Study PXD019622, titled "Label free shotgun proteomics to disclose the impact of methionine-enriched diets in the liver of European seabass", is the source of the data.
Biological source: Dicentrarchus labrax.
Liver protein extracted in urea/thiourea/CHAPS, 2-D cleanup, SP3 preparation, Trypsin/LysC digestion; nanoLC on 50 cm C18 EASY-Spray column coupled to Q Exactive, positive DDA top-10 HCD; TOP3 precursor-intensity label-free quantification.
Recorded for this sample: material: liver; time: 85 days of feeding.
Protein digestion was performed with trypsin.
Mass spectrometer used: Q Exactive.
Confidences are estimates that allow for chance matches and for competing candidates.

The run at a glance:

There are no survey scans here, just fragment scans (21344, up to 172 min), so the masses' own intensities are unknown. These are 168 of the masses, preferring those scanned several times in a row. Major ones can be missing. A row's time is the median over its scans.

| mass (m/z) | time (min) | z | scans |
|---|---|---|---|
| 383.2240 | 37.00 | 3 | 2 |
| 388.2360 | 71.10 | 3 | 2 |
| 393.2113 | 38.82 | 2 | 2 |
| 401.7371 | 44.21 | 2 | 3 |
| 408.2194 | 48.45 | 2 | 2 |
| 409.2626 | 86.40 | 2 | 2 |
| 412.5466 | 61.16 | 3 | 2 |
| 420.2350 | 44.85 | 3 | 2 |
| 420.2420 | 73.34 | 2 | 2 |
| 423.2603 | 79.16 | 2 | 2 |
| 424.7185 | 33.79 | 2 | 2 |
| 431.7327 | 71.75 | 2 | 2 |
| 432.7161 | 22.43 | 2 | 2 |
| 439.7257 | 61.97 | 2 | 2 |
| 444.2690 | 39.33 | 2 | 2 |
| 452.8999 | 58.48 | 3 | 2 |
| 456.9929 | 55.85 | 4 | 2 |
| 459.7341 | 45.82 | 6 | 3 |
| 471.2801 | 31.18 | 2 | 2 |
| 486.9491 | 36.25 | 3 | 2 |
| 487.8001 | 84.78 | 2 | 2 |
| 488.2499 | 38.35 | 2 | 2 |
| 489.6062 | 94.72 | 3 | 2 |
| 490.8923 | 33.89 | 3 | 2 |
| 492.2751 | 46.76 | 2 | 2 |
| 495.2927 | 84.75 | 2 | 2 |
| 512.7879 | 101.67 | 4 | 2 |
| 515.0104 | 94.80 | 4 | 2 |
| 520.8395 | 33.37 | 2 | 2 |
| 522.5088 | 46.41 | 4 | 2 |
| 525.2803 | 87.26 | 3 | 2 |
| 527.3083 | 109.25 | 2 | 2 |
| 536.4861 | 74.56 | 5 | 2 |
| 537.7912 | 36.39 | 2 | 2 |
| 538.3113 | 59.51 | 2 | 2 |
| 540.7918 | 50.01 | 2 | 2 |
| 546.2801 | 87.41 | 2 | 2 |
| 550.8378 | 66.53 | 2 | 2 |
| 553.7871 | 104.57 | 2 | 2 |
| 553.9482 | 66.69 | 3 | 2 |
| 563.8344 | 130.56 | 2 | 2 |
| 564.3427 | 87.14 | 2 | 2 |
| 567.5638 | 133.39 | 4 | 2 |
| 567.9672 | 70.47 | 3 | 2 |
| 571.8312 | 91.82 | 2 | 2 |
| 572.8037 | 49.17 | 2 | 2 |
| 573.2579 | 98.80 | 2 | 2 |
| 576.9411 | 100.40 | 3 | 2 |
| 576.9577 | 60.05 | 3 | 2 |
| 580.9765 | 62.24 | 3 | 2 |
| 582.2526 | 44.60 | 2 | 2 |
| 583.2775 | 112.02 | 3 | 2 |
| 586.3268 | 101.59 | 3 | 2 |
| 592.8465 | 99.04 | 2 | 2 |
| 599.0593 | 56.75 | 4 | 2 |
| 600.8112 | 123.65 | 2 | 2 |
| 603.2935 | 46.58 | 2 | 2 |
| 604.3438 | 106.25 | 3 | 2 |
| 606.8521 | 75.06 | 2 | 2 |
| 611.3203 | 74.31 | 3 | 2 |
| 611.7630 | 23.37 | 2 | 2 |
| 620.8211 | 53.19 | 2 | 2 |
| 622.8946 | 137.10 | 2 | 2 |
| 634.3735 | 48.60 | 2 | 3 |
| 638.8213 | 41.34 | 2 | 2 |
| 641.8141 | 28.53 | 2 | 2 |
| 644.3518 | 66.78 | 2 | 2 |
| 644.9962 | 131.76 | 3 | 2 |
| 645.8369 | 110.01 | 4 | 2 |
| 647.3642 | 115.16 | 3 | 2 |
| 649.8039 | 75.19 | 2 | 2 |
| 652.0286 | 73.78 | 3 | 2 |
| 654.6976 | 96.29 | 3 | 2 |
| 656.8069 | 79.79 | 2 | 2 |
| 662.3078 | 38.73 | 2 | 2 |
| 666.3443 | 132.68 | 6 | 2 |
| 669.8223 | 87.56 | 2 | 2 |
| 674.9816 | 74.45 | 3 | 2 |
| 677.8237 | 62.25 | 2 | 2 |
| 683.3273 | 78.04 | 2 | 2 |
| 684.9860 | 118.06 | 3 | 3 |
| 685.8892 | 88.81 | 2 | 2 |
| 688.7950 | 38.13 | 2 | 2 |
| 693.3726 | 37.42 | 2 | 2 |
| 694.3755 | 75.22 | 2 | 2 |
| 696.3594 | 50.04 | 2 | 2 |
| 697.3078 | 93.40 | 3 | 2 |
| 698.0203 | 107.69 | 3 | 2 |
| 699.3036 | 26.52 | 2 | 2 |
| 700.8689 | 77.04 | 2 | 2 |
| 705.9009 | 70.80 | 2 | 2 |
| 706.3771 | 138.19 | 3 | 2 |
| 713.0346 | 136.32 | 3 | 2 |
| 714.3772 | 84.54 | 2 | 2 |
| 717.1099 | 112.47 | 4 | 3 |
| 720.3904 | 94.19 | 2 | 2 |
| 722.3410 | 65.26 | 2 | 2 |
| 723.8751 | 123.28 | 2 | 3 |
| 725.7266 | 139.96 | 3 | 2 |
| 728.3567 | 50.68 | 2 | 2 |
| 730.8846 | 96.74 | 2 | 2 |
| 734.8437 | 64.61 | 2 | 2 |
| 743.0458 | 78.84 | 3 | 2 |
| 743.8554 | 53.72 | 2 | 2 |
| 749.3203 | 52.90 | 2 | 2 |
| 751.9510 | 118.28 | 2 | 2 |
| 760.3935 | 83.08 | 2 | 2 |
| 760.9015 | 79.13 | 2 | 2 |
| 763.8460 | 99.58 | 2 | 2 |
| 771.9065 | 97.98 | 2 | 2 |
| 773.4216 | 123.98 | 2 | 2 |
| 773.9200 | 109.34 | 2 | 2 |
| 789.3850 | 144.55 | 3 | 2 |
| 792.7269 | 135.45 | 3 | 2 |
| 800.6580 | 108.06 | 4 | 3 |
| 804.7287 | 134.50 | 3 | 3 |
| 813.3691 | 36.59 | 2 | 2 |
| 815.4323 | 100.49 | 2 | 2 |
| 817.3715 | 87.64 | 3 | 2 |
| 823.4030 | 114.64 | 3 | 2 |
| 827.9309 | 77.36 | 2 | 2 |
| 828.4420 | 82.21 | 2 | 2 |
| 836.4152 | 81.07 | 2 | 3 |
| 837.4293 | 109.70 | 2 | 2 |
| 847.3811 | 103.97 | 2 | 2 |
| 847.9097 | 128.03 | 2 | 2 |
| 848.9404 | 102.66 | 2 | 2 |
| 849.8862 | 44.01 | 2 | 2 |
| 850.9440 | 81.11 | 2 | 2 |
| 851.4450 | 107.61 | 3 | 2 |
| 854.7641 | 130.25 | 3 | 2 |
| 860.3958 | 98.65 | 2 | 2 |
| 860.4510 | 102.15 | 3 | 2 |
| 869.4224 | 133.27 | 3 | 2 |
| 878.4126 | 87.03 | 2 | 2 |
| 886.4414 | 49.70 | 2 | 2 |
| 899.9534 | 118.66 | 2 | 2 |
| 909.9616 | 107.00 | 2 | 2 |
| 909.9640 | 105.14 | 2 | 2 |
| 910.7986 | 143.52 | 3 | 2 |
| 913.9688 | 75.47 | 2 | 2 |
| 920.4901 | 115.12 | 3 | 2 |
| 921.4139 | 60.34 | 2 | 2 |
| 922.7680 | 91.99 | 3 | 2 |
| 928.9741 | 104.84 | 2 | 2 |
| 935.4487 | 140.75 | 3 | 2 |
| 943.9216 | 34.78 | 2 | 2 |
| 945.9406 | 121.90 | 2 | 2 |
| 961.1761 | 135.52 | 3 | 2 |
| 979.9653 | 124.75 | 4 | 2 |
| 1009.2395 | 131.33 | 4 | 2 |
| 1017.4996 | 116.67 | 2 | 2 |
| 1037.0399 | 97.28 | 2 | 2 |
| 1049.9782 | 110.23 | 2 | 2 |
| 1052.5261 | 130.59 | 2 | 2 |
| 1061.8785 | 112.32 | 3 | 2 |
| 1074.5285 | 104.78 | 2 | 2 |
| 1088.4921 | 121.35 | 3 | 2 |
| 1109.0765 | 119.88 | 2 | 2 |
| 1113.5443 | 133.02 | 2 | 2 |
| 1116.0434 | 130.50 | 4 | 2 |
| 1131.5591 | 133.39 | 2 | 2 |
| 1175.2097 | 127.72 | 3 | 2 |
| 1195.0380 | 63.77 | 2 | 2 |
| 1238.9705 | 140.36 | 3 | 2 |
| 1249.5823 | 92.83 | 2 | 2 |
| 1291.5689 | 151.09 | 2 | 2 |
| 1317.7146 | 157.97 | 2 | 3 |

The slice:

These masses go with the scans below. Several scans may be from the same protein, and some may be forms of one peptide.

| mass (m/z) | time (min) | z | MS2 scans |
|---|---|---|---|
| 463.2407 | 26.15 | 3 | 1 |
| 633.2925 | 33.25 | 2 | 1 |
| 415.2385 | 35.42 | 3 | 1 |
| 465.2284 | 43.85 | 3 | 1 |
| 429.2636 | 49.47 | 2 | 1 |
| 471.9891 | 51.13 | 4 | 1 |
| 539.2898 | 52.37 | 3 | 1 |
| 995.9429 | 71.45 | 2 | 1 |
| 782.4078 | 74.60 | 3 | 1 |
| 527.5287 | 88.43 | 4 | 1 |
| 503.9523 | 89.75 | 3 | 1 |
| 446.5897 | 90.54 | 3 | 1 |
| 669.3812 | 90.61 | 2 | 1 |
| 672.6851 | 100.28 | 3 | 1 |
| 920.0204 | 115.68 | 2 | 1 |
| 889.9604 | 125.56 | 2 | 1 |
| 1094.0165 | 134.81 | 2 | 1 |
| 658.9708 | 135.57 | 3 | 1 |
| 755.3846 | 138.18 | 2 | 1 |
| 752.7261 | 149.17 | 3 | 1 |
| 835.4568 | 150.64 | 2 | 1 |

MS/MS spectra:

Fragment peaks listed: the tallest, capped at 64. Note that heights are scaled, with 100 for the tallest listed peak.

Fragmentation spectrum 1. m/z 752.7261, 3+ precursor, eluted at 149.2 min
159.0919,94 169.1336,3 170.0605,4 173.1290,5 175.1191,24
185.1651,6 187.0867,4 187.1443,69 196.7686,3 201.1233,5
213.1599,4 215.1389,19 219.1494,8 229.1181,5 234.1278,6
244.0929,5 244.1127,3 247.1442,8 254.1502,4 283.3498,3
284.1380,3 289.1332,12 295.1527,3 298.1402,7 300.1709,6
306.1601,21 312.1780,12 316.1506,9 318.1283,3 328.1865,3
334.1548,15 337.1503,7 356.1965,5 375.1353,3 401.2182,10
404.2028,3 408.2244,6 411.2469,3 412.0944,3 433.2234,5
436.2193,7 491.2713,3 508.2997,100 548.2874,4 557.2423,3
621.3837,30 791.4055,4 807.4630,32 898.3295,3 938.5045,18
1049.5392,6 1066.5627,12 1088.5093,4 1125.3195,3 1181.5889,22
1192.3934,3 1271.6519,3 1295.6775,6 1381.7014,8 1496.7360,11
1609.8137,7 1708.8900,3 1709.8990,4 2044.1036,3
Peak assignments: 175.12: y1+, 312.18: y2+, 411.25: y3+, 508.30: y4+, 621.38: y5+, 807.46: y6+, 938.50: y7+, 1066.56: y8+, 1181.59: y9+, 1381.70: y11+, 1496.74: y12+, 1609.81: y13+, 1708.89: y14+, 215.14: b2+, 401.22: b3+, 548.29: b4+, 295.15: y2-NH3+, 491.27: y4-NH3+, 1049.54: y8-NH3+, 187.14: a2+, 173.13: internal-SI-CO, 185.17: internal-VL-CO, 201.12: internal-SI, 213.16: internal-VL, 219.15: internal-FV-CO, 229.12: internal-LD, 244.09: internal-DQ, 247.14: internal-FV, 298.14: internal-LDS-H2O, 300.17: internal-LW, 306.16: internal-WF-CO, 316.15: internal-LDS, 318.13: internal-MW, 328.19: internal-VLD, 334.15: internal-WF, 375.14: internal-DQM, 433.22: internal-WFV, 159.09: Imm-W, 1709.90: y14+ 13C
Potential peptides:
1. TLWFVLDSIDQMWLPVHR: 99%

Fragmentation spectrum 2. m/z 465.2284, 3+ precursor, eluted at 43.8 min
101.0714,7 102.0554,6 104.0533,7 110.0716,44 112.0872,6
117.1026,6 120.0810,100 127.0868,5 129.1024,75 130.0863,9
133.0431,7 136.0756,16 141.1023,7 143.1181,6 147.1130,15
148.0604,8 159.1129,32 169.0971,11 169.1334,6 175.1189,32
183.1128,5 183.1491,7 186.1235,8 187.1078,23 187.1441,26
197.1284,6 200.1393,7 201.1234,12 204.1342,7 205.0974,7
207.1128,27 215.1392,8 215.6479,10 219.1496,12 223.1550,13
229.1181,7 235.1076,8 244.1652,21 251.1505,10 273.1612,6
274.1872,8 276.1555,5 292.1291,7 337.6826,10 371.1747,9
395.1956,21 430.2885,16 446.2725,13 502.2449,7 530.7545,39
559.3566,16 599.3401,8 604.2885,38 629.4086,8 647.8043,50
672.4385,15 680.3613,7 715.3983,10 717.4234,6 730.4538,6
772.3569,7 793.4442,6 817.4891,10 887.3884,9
Peak assignments: 175.12: y1+, 274.19: y2+, 430.29: y3+, 215.65: y3++, 273.16: y4++, 337.68: y5++, 395.20: y6++, 502.24: y8++, 530.75: y9++, 604.29: y10++, 647.80: y11++, 187.11: b2+, 772.36: y6-NH3+, 887.39: y7-NH3+, 169.10: b2-H2O+, 159.11: a2+, 205.10: internal-FG, 207.11: internal-SF-CO, 235.11: internal-SF, 292.13: internal-SFG, 102.06: Imm-E, 112.09: Imm-R-NH3, 120.08: Imm-F
Potential peptides:
1. VSFGVDDEDRVR: 99%

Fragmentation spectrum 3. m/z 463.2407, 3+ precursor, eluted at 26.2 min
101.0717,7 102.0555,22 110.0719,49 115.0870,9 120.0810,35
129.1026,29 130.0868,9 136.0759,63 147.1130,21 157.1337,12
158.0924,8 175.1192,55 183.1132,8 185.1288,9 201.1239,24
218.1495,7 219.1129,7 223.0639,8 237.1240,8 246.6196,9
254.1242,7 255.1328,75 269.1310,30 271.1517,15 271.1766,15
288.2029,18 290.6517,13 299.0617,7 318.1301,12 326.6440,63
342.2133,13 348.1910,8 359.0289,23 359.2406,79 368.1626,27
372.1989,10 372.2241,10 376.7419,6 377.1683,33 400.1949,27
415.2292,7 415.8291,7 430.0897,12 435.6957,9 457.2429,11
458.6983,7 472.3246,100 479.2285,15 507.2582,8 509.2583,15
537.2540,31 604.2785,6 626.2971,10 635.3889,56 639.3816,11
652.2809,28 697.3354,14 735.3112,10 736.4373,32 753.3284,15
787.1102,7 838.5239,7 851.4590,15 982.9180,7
Peak assignments: 175.12: y1+, 288.20: y2+, 359.24: y3+, 472.32: y4+, 635.39: y5+, 736.44: y6+, 851.46: y7+, 271.15: b2+, 400.19: b3+, 537.25: b4+, 269.13: b4++, 652.28: b5+, 326.64: b5++, 753.33: b6+, 377.17: b6++, 458.70: b7++, 158.09: y1-NH3+, 271.18: y2-NH3+, 342.21: y3-NH3+, 254.12: b2-NH3+, 318.13: b5-NH3++, 735.31: b6-H2O+, 368.16: b6-H2O++, 372.20: a3+, 509.26: a4+, 457.24: precursor-H2O+++, 157.13: internal-LA-CO, 185.13: internal-LA, 348.19: internal-YLA, 102.06: Imm-E, 110.07: Imm-H, 136.08: Imm-Y
Potential peptides:
1. NREHDTYLAIR: 99%

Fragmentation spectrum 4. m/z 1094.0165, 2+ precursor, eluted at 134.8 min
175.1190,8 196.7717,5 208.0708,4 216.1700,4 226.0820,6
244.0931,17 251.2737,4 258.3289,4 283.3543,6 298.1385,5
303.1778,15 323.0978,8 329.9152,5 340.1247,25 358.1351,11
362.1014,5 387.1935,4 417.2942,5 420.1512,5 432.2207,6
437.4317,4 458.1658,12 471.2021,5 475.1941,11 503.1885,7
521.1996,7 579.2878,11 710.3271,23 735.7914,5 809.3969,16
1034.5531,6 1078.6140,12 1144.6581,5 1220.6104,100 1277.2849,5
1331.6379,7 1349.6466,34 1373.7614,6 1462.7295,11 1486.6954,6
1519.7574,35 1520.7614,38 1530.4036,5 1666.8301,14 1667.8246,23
Peak assignments: 175.12: y1+, 303.18: y2+, 432.22: y3+, 579.29: y4+, 710.33: y5+, 809.40: y6+, 1220.61: y10+, 1349.65: y11+, 1462.73: y12+, 1519.76: y13+, 1666.83: y14+, 244.09: b2+, 358.14: b3+, 521.20: b4+, 1331.64: y11-H2O+, 226.08: b2-H2O+, 340.12: b3-H2O+, 503.19: b4-H2O+, 1520.76: y13+ 13C, 1667.82: y14+ 13C
Potential peptides:
1. ENNYFGLEPSNIVMFEQR: 99%

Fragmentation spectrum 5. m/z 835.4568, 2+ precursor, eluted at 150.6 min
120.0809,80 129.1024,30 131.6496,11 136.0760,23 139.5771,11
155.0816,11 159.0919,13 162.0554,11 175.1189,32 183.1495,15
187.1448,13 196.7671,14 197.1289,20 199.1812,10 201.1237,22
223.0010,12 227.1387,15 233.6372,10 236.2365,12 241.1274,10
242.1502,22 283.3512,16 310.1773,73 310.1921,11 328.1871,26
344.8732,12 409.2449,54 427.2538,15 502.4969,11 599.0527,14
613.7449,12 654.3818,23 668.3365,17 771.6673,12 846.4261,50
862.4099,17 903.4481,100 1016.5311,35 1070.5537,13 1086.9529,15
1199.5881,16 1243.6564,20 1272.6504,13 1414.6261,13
Peak assignments: 175.12: y1+, 846.43: y7+, 903.45: y8+, 1016.53: y9+, 1243.66: y11+, 227.14: b2+, 328.19: b3+, 427.25: b4+, 654.38: b6+, 310.18: b3-H2O+, 409.24: b4-H2O+, 155.08: internal-GP, 201.12: internal-TV, 120.08: Imm-F, 159.09: Imm-W
Potential peptides:
1. [Acetyl]-ALTVNLIGPSPWGFR: 99%

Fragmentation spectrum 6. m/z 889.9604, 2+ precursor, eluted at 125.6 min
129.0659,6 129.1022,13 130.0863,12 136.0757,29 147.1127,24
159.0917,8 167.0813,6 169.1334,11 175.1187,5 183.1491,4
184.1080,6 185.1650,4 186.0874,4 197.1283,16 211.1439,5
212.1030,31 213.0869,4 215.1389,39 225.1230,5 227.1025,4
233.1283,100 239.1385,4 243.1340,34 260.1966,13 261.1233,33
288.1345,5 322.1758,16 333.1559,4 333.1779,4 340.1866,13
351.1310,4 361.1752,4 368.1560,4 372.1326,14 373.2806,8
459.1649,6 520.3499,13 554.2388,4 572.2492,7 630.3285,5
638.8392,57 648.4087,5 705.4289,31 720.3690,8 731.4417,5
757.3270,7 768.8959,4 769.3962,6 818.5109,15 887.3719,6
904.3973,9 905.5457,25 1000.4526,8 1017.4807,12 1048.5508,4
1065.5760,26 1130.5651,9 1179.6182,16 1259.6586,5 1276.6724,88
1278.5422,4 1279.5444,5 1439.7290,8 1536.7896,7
Peak assignments: 147.11: y1+, 260.20: y2+, 373.28: y3+, 520.35: y4+, 648.41: y5+, 705.43: y6+, 818.51: y7+, 905.55: y8+, 1065.58: y9+, 1179.62: y10+, 1276.67: y11+, 638.84: y11++, 1439.73: y12+, 720.37: y12++, 1536.79: y13+, 768.90: y13++, 243.13: b2+, 340.19: b3+, 129.10: y1-H2O+, 130.09: y1-NH3+, 1048.55: y9-NH3+, 630.33: y11-NH3++, 225.12: b2-H2O+, 322.18: b3-H2O+, 215.14: a2+, 183.15: internal-LP-CO, 184.11: internal-PN-CO, 186.09: internal-GQ, 211.14: internal-LP, 212.10: internal-PN, 233.13: internal-PY-CO, 261.12: internal-PY, 333.16: internal-GQF, 372.13: internal-PNC[Carbamidomethyl], 459.16: internal-PNC[Carbamidomethyl]S, 572.25: internal-PNC[Carbamidomethyl]SL, 136.08: Imm-Y, 769.40: y13++ 13C
Potential peptides:
1. ELPYPNC[Carbamidomethyl]SLGQFLIK: 99%

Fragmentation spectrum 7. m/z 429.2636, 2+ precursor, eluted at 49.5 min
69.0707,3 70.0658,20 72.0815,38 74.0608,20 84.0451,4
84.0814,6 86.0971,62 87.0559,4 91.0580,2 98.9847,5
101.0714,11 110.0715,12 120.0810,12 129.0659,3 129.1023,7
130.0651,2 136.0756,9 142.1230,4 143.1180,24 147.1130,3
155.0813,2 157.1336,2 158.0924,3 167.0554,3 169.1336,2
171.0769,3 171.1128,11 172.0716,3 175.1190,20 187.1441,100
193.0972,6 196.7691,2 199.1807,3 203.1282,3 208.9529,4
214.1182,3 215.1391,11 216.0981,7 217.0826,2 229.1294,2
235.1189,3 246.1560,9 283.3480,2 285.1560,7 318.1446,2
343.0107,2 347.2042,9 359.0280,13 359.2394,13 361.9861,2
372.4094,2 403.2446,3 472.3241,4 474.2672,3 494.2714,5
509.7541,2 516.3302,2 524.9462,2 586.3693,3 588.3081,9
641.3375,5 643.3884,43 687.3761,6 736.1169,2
Peak assignments: 175.12: y1+, 246.16: y2+, 359.24: y3+, 472.32: y4+, 586.37: y5+, 643.39: y6+, 215.14: b2+, 158.09: y1-NH3+, 229.13: y2-NH3+, 74.06: a1+, 187.14: a2+, 143.12: internal-IG-CO, 171.11: internal-IG, 172.07: internal-GN, 285.16: internal-IGN, 86.10: Imm-L/I, 87.06: Imm-N
Potential peptides:
1. TIGNLIAR: 99%

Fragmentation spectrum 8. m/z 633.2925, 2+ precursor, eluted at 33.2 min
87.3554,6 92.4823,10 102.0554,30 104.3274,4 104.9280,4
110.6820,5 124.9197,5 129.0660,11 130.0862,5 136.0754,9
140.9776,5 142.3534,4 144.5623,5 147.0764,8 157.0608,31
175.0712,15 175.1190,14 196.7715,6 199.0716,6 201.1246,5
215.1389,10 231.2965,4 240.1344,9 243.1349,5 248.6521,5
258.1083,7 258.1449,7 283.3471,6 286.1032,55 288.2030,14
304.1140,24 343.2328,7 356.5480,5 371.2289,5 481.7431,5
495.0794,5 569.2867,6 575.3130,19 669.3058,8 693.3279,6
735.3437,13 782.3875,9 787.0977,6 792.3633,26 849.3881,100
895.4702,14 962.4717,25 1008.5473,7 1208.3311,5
Peak assignments: 175.12: y1+, 288.20: y2+, 575.31: y5+, 735.34: y6+, 792.36: y7+, 849.39: y8+, 962.47: y9+, 481.74: y9++, 175.07: b2+, 304.11: b3+, 157.06: b2-H2O+, 286.10: b3-H2O+, 147.08: a2+, 215.14: internal-EL-CO, 243.13: internal-EL, 102.06: Imm-E
Potential peptides:
1. SSELGGC[Carbamidomethyl]SAEIR: 99%

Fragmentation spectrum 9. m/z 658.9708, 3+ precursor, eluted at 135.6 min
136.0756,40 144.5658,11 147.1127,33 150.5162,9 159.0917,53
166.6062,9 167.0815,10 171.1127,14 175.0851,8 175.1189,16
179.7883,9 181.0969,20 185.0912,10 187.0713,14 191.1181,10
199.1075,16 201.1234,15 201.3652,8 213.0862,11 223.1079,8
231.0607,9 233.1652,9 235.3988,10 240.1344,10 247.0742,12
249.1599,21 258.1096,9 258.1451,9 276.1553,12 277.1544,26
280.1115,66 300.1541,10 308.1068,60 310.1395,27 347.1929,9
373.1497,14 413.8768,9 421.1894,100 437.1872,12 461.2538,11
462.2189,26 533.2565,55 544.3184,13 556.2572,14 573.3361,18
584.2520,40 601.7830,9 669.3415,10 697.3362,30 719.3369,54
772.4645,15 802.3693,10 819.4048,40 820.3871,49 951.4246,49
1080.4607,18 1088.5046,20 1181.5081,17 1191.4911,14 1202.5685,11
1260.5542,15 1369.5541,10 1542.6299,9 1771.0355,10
Peak assignments: 147.11: y1+, 276.16: y2+, 347.19: y3+, 462.22: y4+, 533.26: y5+, 719.34: y6+, 820.39: y7+, 951.42: y8+, 1080.46: y9+, 1181.51: y10+, 308.11: b2+, 421.19: b3+, 584.25: b4+, 697.34: b5+, 258.15: y2-H2O+, 802.37: y7-H2O+, 1260.55: y11-H2O+, 280.11: a2+, 556.26: a4+, 669.34: a5+, 171.11: internal-PT-CO, 181.10: internal-PT-H2O, 187.07: internal-AD, 199.11: internal-PT, 249.16: internal-IY-CO, 258.11: internal-ADA, 277.15: internal-IY, 373.15: internal-WAD, 136.08: Imm-Y, 159.09: Imm-W
Potential peptides:
1. C[Carbamidomethyl]FIYIPTEMTWADAEK: 99%

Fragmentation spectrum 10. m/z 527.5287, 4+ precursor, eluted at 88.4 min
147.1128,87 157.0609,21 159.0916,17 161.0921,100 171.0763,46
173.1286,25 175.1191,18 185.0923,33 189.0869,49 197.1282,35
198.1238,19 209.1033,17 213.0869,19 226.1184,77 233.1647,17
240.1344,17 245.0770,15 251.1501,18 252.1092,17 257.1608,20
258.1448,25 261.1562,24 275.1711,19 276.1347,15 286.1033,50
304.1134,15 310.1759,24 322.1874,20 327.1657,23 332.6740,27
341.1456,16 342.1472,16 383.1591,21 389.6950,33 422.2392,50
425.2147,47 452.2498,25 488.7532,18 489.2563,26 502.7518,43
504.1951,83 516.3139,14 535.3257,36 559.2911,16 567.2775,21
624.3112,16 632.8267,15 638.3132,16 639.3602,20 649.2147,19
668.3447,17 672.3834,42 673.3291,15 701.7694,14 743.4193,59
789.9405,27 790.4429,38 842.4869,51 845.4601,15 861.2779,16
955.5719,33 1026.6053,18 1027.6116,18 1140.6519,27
Peak assignments: 147.11: y1+, 275.17: y2+, 422.24: y3+, 535.33: y4+, 672.38: y5+, 743.42: y6+, 842.49: y7+, 955.57: y8+, 1026.61: y9+, 1140.65: y10+, 639.36: y11++, 789.94: y14++, 189.09: b2+, 304.11: b3+, 257.16: y2-H2O+, 258.14: y2-NH3+, 845.46: y15-NH3++, 171.08: b2-H2O+, 286.10: b3-H2O+, 383.16: b4-H2O+, 161.09: a2+, 185.09: internal-DP-CO, 198.12: internal-PQ-CO, 209.10: internal-AH, 213.09: internal-DP, 226.12: internal-PQ, 251.15: internal-IH, 252.11: internal-HN, 276.13: internal-FQ, 322.19: internal-AHL, 327.17: internal-PQT, 341.15: internal-DPQ, 790.44: y14++ 13C, 1027.61: y9+ 13C
Potential peptides:
1. TSDPQTSIHNALVAHLFQK: 99%

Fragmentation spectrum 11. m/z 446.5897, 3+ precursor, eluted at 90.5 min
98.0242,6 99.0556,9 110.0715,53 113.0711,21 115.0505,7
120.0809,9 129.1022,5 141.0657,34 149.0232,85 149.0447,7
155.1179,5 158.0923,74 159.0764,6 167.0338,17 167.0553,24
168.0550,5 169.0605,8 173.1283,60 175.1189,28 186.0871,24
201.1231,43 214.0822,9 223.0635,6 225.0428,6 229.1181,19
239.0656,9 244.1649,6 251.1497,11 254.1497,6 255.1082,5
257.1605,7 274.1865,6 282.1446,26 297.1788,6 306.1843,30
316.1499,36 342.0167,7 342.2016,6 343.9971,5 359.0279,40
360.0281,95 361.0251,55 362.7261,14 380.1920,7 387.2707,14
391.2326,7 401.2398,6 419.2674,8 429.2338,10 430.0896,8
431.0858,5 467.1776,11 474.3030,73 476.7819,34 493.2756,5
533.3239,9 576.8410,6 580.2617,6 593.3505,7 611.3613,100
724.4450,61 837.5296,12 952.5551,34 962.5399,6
Peak assignments: 175.12: y1+, 274.19: y2+, 387.27: y3+, 474.30: y4+, 611.36: y5+, 306.18: y5++, 724.45: y6+, 362.73: y6++, 837.53: y7+, 419.27: y7++, 952.56: y8+, 476.78: y8++, 533.32: y9++, 576.84: y10++, 186.09: b2+, 257.16: y2-NH3+, 593.35: y5-H2O+, 297.18: y5-H2O++, 169.06: b2-NH3+, 255.11: b3-H2O+, 158.09: a2+, 141.07: internal-AS-H2O, 159.08: internal-AS, 173.13: internal-SI-CO, 201.12: internal-SI, 229.12: internal-ID, 251.15: internal-LH, 316.15: internal-SID, 342.20: internal-IDI, 429.23: internal-SIDI, 110.07: Imm-H
Potential peptides:
1. NASIDILHSIVR: 99%

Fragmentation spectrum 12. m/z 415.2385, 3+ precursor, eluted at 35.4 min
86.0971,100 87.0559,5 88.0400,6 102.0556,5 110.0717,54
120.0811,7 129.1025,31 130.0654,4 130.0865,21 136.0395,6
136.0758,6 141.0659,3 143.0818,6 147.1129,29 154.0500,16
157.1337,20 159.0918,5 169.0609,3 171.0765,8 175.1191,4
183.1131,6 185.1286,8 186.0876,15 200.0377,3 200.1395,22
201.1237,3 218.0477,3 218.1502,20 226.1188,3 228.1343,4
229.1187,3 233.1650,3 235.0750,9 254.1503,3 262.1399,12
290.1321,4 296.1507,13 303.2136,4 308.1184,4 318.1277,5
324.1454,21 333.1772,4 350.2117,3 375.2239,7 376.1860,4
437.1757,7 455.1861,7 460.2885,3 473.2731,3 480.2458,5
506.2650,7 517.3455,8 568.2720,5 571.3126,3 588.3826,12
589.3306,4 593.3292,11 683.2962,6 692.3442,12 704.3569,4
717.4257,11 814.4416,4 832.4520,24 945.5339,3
Peak assignments: 147.11: y1+, 303.21: y2+, 517.35: y4+, 588.38: y5+, 717.43: y6+, 832.45: y7+, 945.53: y8+, 473.27: y8++, 185.13: b2+, 129.10: y1-H2O+, 130.09: y1-NH3+, 200.14: y3-NH3++, 350.21: y6-H2O++, 814.44: y7-H2O+, 157.13: a2+, 186.09: internal-AN, 201.12: internal-ID-CO, 228.13: internal-NI, 229.12: internal-ID, 86.10: Imm-L/I, 87.06: Imm-N, 88.04: Imm-D, 102.06: Imm-E
Potential peptides:
1. LANIDEATLRK: 99%

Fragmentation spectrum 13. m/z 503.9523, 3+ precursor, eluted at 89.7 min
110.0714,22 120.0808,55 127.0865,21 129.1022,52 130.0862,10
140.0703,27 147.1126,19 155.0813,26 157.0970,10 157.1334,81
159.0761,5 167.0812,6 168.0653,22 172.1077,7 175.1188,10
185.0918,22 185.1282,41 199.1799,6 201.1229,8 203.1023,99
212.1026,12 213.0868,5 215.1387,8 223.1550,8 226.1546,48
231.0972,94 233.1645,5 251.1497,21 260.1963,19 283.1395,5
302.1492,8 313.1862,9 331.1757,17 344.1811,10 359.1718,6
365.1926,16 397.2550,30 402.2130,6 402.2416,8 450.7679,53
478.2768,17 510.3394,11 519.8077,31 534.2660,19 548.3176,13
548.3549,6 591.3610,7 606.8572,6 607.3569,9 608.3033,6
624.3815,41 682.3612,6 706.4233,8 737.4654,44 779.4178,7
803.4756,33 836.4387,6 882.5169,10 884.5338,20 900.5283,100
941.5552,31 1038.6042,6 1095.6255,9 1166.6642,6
Peak assignments: 147.11: y1+, 260.20: y2+, 397.26: y3+, 510.34: y4+, 624.38: y5+, 737.47: y6+, 884.53: y7+, 941.56: y8+, 1038.60: y9+, 519.81: y9++, 1095.63: y10+, 548.32: y10++, 1166.66: y11+, 231.10: b2+, 344.18: b3+, 129.10: y1-H2O+, 130.09: y1-NH3+, 607.36: y5-NH3+, 213.09: b2-H2O+, 608.30: b7-H2O+, 203.10: a2+, 127.09: internal-GP-CO, 155.08: internal-GP, 212.10: internal-GPG, 223.16: internal-IH-CO, 251.15: internal-IH, 283.14: internal-AGPG, 302.15: internal-PGF, 359.17: internal-GPGF, 365.19: internal-NIH, 478.28: internal-INIH, 110.07: Imm-H, 120.08: Imm-F
Potential peptides:
1. TEIAGPGFINIHLK: 99%
Likely also present: ALLSPKPPGTFLLR, charge 3, m/z 503.98; its peaks: 175.12: y1+, 185.13: b2+, 548.35: y4+, 706.42: y6+, 803.48: y7+, 900.53: y8+

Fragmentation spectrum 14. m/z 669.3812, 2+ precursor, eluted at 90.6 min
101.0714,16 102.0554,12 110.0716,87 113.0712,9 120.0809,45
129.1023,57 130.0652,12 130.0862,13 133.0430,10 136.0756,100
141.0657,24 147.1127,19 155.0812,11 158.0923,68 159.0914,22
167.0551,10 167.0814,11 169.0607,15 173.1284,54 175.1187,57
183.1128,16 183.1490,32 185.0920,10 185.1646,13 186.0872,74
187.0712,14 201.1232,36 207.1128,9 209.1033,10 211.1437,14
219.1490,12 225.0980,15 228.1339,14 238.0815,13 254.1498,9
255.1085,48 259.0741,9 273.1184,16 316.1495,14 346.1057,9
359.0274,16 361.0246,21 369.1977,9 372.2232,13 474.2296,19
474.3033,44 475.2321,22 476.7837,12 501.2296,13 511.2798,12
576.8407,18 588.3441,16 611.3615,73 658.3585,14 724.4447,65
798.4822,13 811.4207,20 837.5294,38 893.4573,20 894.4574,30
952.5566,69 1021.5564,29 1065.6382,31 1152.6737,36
Same neutral mass as scan 11, at another charge and at about the same time. The peaks in common include that scan's y1+, y4+, y5+, y6+, y7+, y8+, y8++ and y10++.
Peak assignments: 175.12: y1+, 474.30: y4+, 611.36: y5+, 724.44: y6+, 837.53: y7+, 952.56: y8+, 476.78: y8++, 1065.64: y9+, 1152.67: y10+, 576.84: y10++, 186.09: b2+, 273.12: b3+, 501.23: b5+, 169.06: b2-NH3+, 255.11: b3-H2O+, 158.09: a2+, 173.13: internal-SI-CO, 183.11: internal-SI-H2O, 201.12: internal-SI, 225.10: internal-HS, 316.15: internal-SID, 110.07: Imm-H
Potential peptides:
1. NASIDILHSIVR: 99%

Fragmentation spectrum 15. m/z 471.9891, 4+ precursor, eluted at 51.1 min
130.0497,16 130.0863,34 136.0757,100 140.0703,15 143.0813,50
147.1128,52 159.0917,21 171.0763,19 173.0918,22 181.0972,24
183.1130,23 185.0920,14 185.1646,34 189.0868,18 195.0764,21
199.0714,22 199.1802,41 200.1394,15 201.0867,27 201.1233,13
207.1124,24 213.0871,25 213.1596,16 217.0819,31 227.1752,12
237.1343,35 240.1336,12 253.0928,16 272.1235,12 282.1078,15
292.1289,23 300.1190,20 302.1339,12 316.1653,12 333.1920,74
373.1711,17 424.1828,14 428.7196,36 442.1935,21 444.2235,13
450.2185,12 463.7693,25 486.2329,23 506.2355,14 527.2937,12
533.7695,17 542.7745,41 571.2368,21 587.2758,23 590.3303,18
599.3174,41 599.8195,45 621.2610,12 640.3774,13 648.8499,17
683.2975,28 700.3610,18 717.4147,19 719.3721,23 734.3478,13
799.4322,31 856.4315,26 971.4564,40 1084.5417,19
Peak assignments: 147.11: y1+, 333.19: y2+, 590.33: y4+, 719.37: y5+, 856.43: y6+, 428.72: y6++, 971.46: y7+, 486.23: y7++, 1084.54: y8+, 542.77: y8++, 599.32: y9++, 648.85: y10++, 143.08: b2+, 272.12: b3+, 373.17: b4+, 130.09: y1-NH3+, 316.17: y2-NH3+, 444.22: y3-H2O+, 533.77: y8-H2O++, 442.19: b5-H2O+, 571.24: b6-H2O+, 302.13: internal-AET, 159.09: Imm-W, 599.82: y9++ 13C
Potential peptides:
1. AAETSEVLLDHEKEWK: 99%

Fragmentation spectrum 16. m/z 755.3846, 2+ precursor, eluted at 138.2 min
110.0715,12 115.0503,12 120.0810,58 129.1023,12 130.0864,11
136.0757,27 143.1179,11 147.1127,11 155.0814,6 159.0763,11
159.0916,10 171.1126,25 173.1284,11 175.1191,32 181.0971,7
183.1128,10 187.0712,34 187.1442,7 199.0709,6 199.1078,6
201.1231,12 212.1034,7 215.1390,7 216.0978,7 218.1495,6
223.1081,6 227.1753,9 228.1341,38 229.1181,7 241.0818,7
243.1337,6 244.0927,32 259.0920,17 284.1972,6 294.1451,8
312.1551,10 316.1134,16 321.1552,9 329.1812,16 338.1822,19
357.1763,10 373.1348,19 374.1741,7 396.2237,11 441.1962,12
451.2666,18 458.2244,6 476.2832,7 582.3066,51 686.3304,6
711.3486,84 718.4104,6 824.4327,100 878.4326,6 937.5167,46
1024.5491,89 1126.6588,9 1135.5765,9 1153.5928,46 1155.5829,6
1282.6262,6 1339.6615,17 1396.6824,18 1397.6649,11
Peak assignments: 175.12: y1+, 338.18: y2+, 451.27: y3+, 582.31: y4+, 711.35: y5+, 824.43: y6+, 937.52: y7+, 1024.55: y8+, 1153.59: y9+, 1282.63: y10+, 1339.66: y11+, 1396.68: y12+, 171.11: b2+, 228.13: b3+, 357.18: b4+, 686.33: b7+, 321.16: y2-NH3+, 1135.58: y9-H2O+, 143.12: a2+, 329.18: a4+, 115.05: internal-GG, 159.08: internal-GE-CO, 173.13: internal-SL-CO, 183.11: internal-SL-H2O, 187.07: internal-GE, 201.12: internal-SL, 215.14: internal-LE-CO, 227.18: internal-LL, 241.08: internal-EE-H2O, 243.13: internal-LE, 244.09: internal-GGE, 259.09: internal-EE, 316.11: internal-GEE, 373.13: internal-GGEE, 374.17: internal-LEM, 136.08: Imm-Y
Potential peptides:
1. LGGEESLLEMLYR: 99%

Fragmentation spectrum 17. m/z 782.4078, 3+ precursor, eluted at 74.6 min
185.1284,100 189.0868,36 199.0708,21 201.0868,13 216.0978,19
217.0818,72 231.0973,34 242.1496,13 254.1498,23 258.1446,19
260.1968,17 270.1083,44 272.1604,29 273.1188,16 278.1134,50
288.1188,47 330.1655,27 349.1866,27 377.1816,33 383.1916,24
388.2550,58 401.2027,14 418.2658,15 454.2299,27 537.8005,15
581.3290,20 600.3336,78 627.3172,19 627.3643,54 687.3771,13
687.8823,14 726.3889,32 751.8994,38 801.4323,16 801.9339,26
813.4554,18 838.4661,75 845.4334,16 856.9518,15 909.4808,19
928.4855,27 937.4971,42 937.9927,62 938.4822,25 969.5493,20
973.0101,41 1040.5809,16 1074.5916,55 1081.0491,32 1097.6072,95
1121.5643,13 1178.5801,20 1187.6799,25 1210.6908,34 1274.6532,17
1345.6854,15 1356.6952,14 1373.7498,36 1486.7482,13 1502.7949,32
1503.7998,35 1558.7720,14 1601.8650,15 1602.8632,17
Peak assignments: 388.26: y3+, 600.33: y5+, 969.55: y8+, 1040.58: y9+, 1097.61: y10+, 1210.69: y11+, 1373.75: y12+, 687.38: y12++, 1502.79: y13+, 751.90: y13++, 1601.87: y14+, 801.43: y14++, 937.50: y17++, 973.01: y18++, 1081.05: y20++, 185.13: b2+, 272.16: b3+, 401.20: b4+, 258.14: y2-NH3+, 856.95: y15-NH3++, 928.49: y17-H2O++, 254.15: b3-H2O+, 383.19: b4-H2O+, 454.23: b5-H2O+, 189.09: internal-SE-CO, 199.07: internal-SE-H2O, 201.09: internal-EA, 216.10: internal-SQ, 217.08: internal-SE, 242.15: internal-LQ, 270.11: internal-ASE-H2O, 273.12: internal-GSQ, 288.12: internal-ASE, 687.88: y12++ 13C, 801.93: y14++ 13C, 937.99: y17++ 13C, 1503.80: y13+ 13C, 1602.86: y14+ 13C
Potential peptides:
1. LASEAGSQVEYLGANRVPDLQK: 99%
Likely also present: GGYVLHVGTVYGTLK, charge 2, m/z 782.43; its peaks: 260.20: y2+, 278.11: b3+, 377.18: b4+, 418.27: y4+, 581.33: y5+, 726.39: b7+, 838.47: y8+, 1074.59: y10+, 1187.68: y11+

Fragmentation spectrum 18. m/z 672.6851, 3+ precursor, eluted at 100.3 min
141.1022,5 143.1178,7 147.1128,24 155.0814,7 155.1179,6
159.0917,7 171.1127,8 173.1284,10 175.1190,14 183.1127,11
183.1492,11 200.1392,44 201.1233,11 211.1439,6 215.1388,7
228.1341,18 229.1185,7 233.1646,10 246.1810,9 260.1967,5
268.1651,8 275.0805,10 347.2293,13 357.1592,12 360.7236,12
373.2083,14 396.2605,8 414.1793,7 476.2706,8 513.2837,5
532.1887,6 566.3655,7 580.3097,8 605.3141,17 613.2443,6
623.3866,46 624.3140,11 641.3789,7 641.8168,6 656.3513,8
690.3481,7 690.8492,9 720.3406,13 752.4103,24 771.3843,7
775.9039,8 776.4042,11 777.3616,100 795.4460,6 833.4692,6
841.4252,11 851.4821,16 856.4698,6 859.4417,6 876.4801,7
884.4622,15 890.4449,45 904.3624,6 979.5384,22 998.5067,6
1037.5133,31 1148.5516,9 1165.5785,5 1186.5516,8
Peak assignments: 147.11: y1+, 246.18: y2+, 347.23: y3+, 476.27: y4+, 605.31: y5+, 720.34: y6+, 777.36: y7+, 890.44: y8+, 1037.51: y9+, 1165.58: y10+, 228.13: b2+, 566.37: b5+, 623.39: b6+, 360.72: b7++, 851.48: b8+, 979.54: b9+, 1148.55: y10-NH3+, 833.47: b8-H2O+, 200.14: a2+, 143.12: internal-LG-CO, 155.08: internal-GP, 171.11: internal-LG, 173.13: internal-TV-CO, 183.11: internal-TV-H2O, 183.15: internal-PL-CO, 201.12: internal-TV, 211.14: internal-PL, 268.17: internal-PLG, 357.16: internal-PMQ, 396.26: internal-KPLG, 414.18: internal-GPMQ, 624.31: internal-PLGPMQ
Potential peptides:
1. NLKPLGPMQFLGDEETVK: 99%

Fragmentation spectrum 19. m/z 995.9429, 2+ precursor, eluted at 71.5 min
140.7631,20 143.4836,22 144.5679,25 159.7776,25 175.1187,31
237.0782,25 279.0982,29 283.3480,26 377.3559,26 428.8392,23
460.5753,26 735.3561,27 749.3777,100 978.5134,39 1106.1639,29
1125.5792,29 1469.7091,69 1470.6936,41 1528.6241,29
Peak assignments: 175.12: y1+, 749.38: y6+, 978.51: y8+, 1125.58: y9+, 1469.71: y12+, 735.36: y12++, 279.10: b2+
Potential peptides:
1. YDDQPC[Carbamidomethyl]SFTKPFVC[Carbamidomethyl]AR: 90%

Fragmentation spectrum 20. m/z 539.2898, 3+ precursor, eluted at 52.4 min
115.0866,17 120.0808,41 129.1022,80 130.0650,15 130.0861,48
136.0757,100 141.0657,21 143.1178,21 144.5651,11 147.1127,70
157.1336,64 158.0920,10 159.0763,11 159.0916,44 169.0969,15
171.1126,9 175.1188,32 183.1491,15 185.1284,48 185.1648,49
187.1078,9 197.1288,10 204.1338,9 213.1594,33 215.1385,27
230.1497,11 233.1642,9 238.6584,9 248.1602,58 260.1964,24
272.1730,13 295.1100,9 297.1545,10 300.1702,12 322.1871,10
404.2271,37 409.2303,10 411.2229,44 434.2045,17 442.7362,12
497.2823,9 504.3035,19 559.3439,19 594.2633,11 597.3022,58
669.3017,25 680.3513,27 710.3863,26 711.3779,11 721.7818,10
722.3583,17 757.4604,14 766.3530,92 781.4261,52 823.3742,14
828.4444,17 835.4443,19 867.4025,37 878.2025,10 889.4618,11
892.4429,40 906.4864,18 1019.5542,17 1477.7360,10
Peak assignments: 147.11: y1+, 248.16: y2+, 411.22: y3+, 597.30: y4+, 710.39: y5+, 781.43: y6+, 722.36: b7+, 835.44: b8+, 906.49: b9+, 1019.55: b10+, 129.10: y1-H2O+, 130.09: y1-NH3+, 230.15: y2-H2O+, 136.08: Imm-Y, 159.09: Imm-W
Potential peptides:
1. KNLHGDGIAIWYTK: 99%

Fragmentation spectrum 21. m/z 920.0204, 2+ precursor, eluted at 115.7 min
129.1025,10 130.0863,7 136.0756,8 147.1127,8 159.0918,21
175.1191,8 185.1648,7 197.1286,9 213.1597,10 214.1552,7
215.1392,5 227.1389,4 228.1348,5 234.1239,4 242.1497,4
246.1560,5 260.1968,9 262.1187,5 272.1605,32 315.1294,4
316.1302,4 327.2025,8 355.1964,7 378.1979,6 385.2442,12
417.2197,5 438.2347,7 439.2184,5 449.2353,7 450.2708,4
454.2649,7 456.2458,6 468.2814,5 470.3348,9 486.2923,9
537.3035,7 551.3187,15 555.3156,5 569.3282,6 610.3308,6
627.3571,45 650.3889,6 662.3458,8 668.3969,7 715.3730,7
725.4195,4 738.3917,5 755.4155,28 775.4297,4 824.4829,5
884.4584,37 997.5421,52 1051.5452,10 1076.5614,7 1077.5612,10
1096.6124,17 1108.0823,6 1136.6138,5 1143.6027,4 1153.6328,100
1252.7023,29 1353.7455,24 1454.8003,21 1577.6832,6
Peak assignments: 175.12: y1+, 246.16: y2+, 417.22: y4+, 627.36: y6+, 755.42: y7+, 884.46: y8+, 997.54: y9+, 1096.61: y10+, 1153.63: y11+, 1252.70: y12+, 1353.75: y13+, 1454.80: y14+, 272.16: b3+, 385.24: b4+, 486.29: b5+, 610.33: y6-NH3+, 738.39: y7-NH3+, 1136.61: y11-NH3+, 468.28: b5-H2O+, 569.33: b6-H2O+, 668.40: b7-H2O+, 725.42: b8-H2O+, 824.48: b9-H2O+, 197.13: internal-LT-H2O, 215.14: internal-LT
Potential peptides:
1. SAILTTVGVLEQPLGNAR: 99%
Likely also present: VLNFALSEEVRPQDTVSVIGGVAGSSK, charge 3, m/z 920.49; its peaks: 147.11: y1+, 213.16: b2+, 327.20: b3+, 378.20: y4+, 449.24: y5+, 662.35: y8+, 775.43: y9+

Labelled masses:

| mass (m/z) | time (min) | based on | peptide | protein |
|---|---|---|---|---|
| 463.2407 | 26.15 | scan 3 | NREHDTYLAIR | lman2 |
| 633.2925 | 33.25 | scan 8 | SSELGGC[Carbamidomethyl]SAEIR | lman2 |
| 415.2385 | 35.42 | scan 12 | LANIDEATLRK | rars1 |
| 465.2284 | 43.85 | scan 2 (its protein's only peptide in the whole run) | VSFGVDDEDRVR | chchd6a (rests on one peptide) |
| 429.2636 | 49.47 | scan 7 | TIGNLIAR | ppp6r2a |
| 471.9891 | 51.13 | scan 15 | AAETSEVLLDHEKEWK | rars1 |
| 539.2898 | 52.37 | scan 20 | KNLHGDGIAIWYTK | lman2 |
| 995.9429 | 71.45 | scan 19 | YDDQPC[Carbamidomethyl]SFTKPFVC[Carbamidomethyl]AR | CLB |
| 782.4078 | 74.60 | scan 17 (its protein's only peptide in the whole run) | LASEAGSQVEYLGANRVPDLQK | Uncharacterized protein (A0A8C4EEX6) (rests on one peptide) |
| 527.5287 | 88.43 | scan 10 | TSDPQTSIHNALVAHLFQK | ppp6r2a |
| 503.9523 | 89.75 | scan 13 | TEIAGPGFINIHLK | rars1 |
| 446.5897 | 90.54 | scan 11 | NASIDILHSIVR | PSMD11 |
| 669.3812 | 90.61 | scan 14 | NASIDILHSIVR | PSMD11 |
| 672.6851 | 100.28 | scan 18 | NLKPLGPMQFLGDEETVK | pgam1b |
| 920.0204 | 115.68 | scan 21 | SAILTTVGVLEQPLGNAR | ppp6r2a |
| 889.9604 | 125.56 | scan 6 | ELPYPNC[Carbamidomethyl]SLGQFLIK | hspa4a |
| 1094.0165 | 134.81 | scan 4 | ENNYFGLEPSNIVMFEQR | UDP-N-acetylglucosamine pyrophosphorylase 1, like 1 (A0A8C4DXC2) |
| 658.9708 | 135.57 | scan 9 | C[Carbamidomethyl]FIYIPTEMTWADAEK | CLB |
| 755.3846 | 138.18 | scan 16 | LGGEESLLEMLYR | ppp6r2a |
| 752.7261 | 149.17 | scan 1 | TLWFVLDSIDQMWLPVHR | pgam1b |
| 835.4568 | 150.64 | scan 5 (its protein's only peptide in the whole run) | [Acetyl]-ALTVNLIGPSPWGFR | pdlim2 (rests on one peptide) |

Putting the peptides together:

- Scans 1 and 18: 2 peptides of Phosphoglycerate mutase (pgam1b, A0A8C4NP48). These scans cover residues 66-83 and 223-240 of its 254 residues.
- Scans 3, 8 and 20: 3 peptides of L-type lectin-like domain-containing protein (lman2, A0A8P4GA98). These scans cover residues 116-129 and 187-209 of its 347 residues.
- Scans 7, 10, 16 and 21: 4 peptides of Protein phosphatase 6 regulatory subunit 2 (ppp6r2a, A0A8P4KSE6). These scans cover residues 96-108, 127-134, 326-343 and 438-456 of its 897 residues.
- Scans 9 and 19: 2 peptides of C-lectin-B (CLB, C6ETM6). These scans cover residues 55-70 and 155-170 of its 172 residues.
- Scans 12, 13 and 15: 3 peptides of Arginine--tRNA ligase, cytoplasmic (rars1, A0A8C4GW49). These scans cover residues 184-197 and 577-603 of its 690 residues.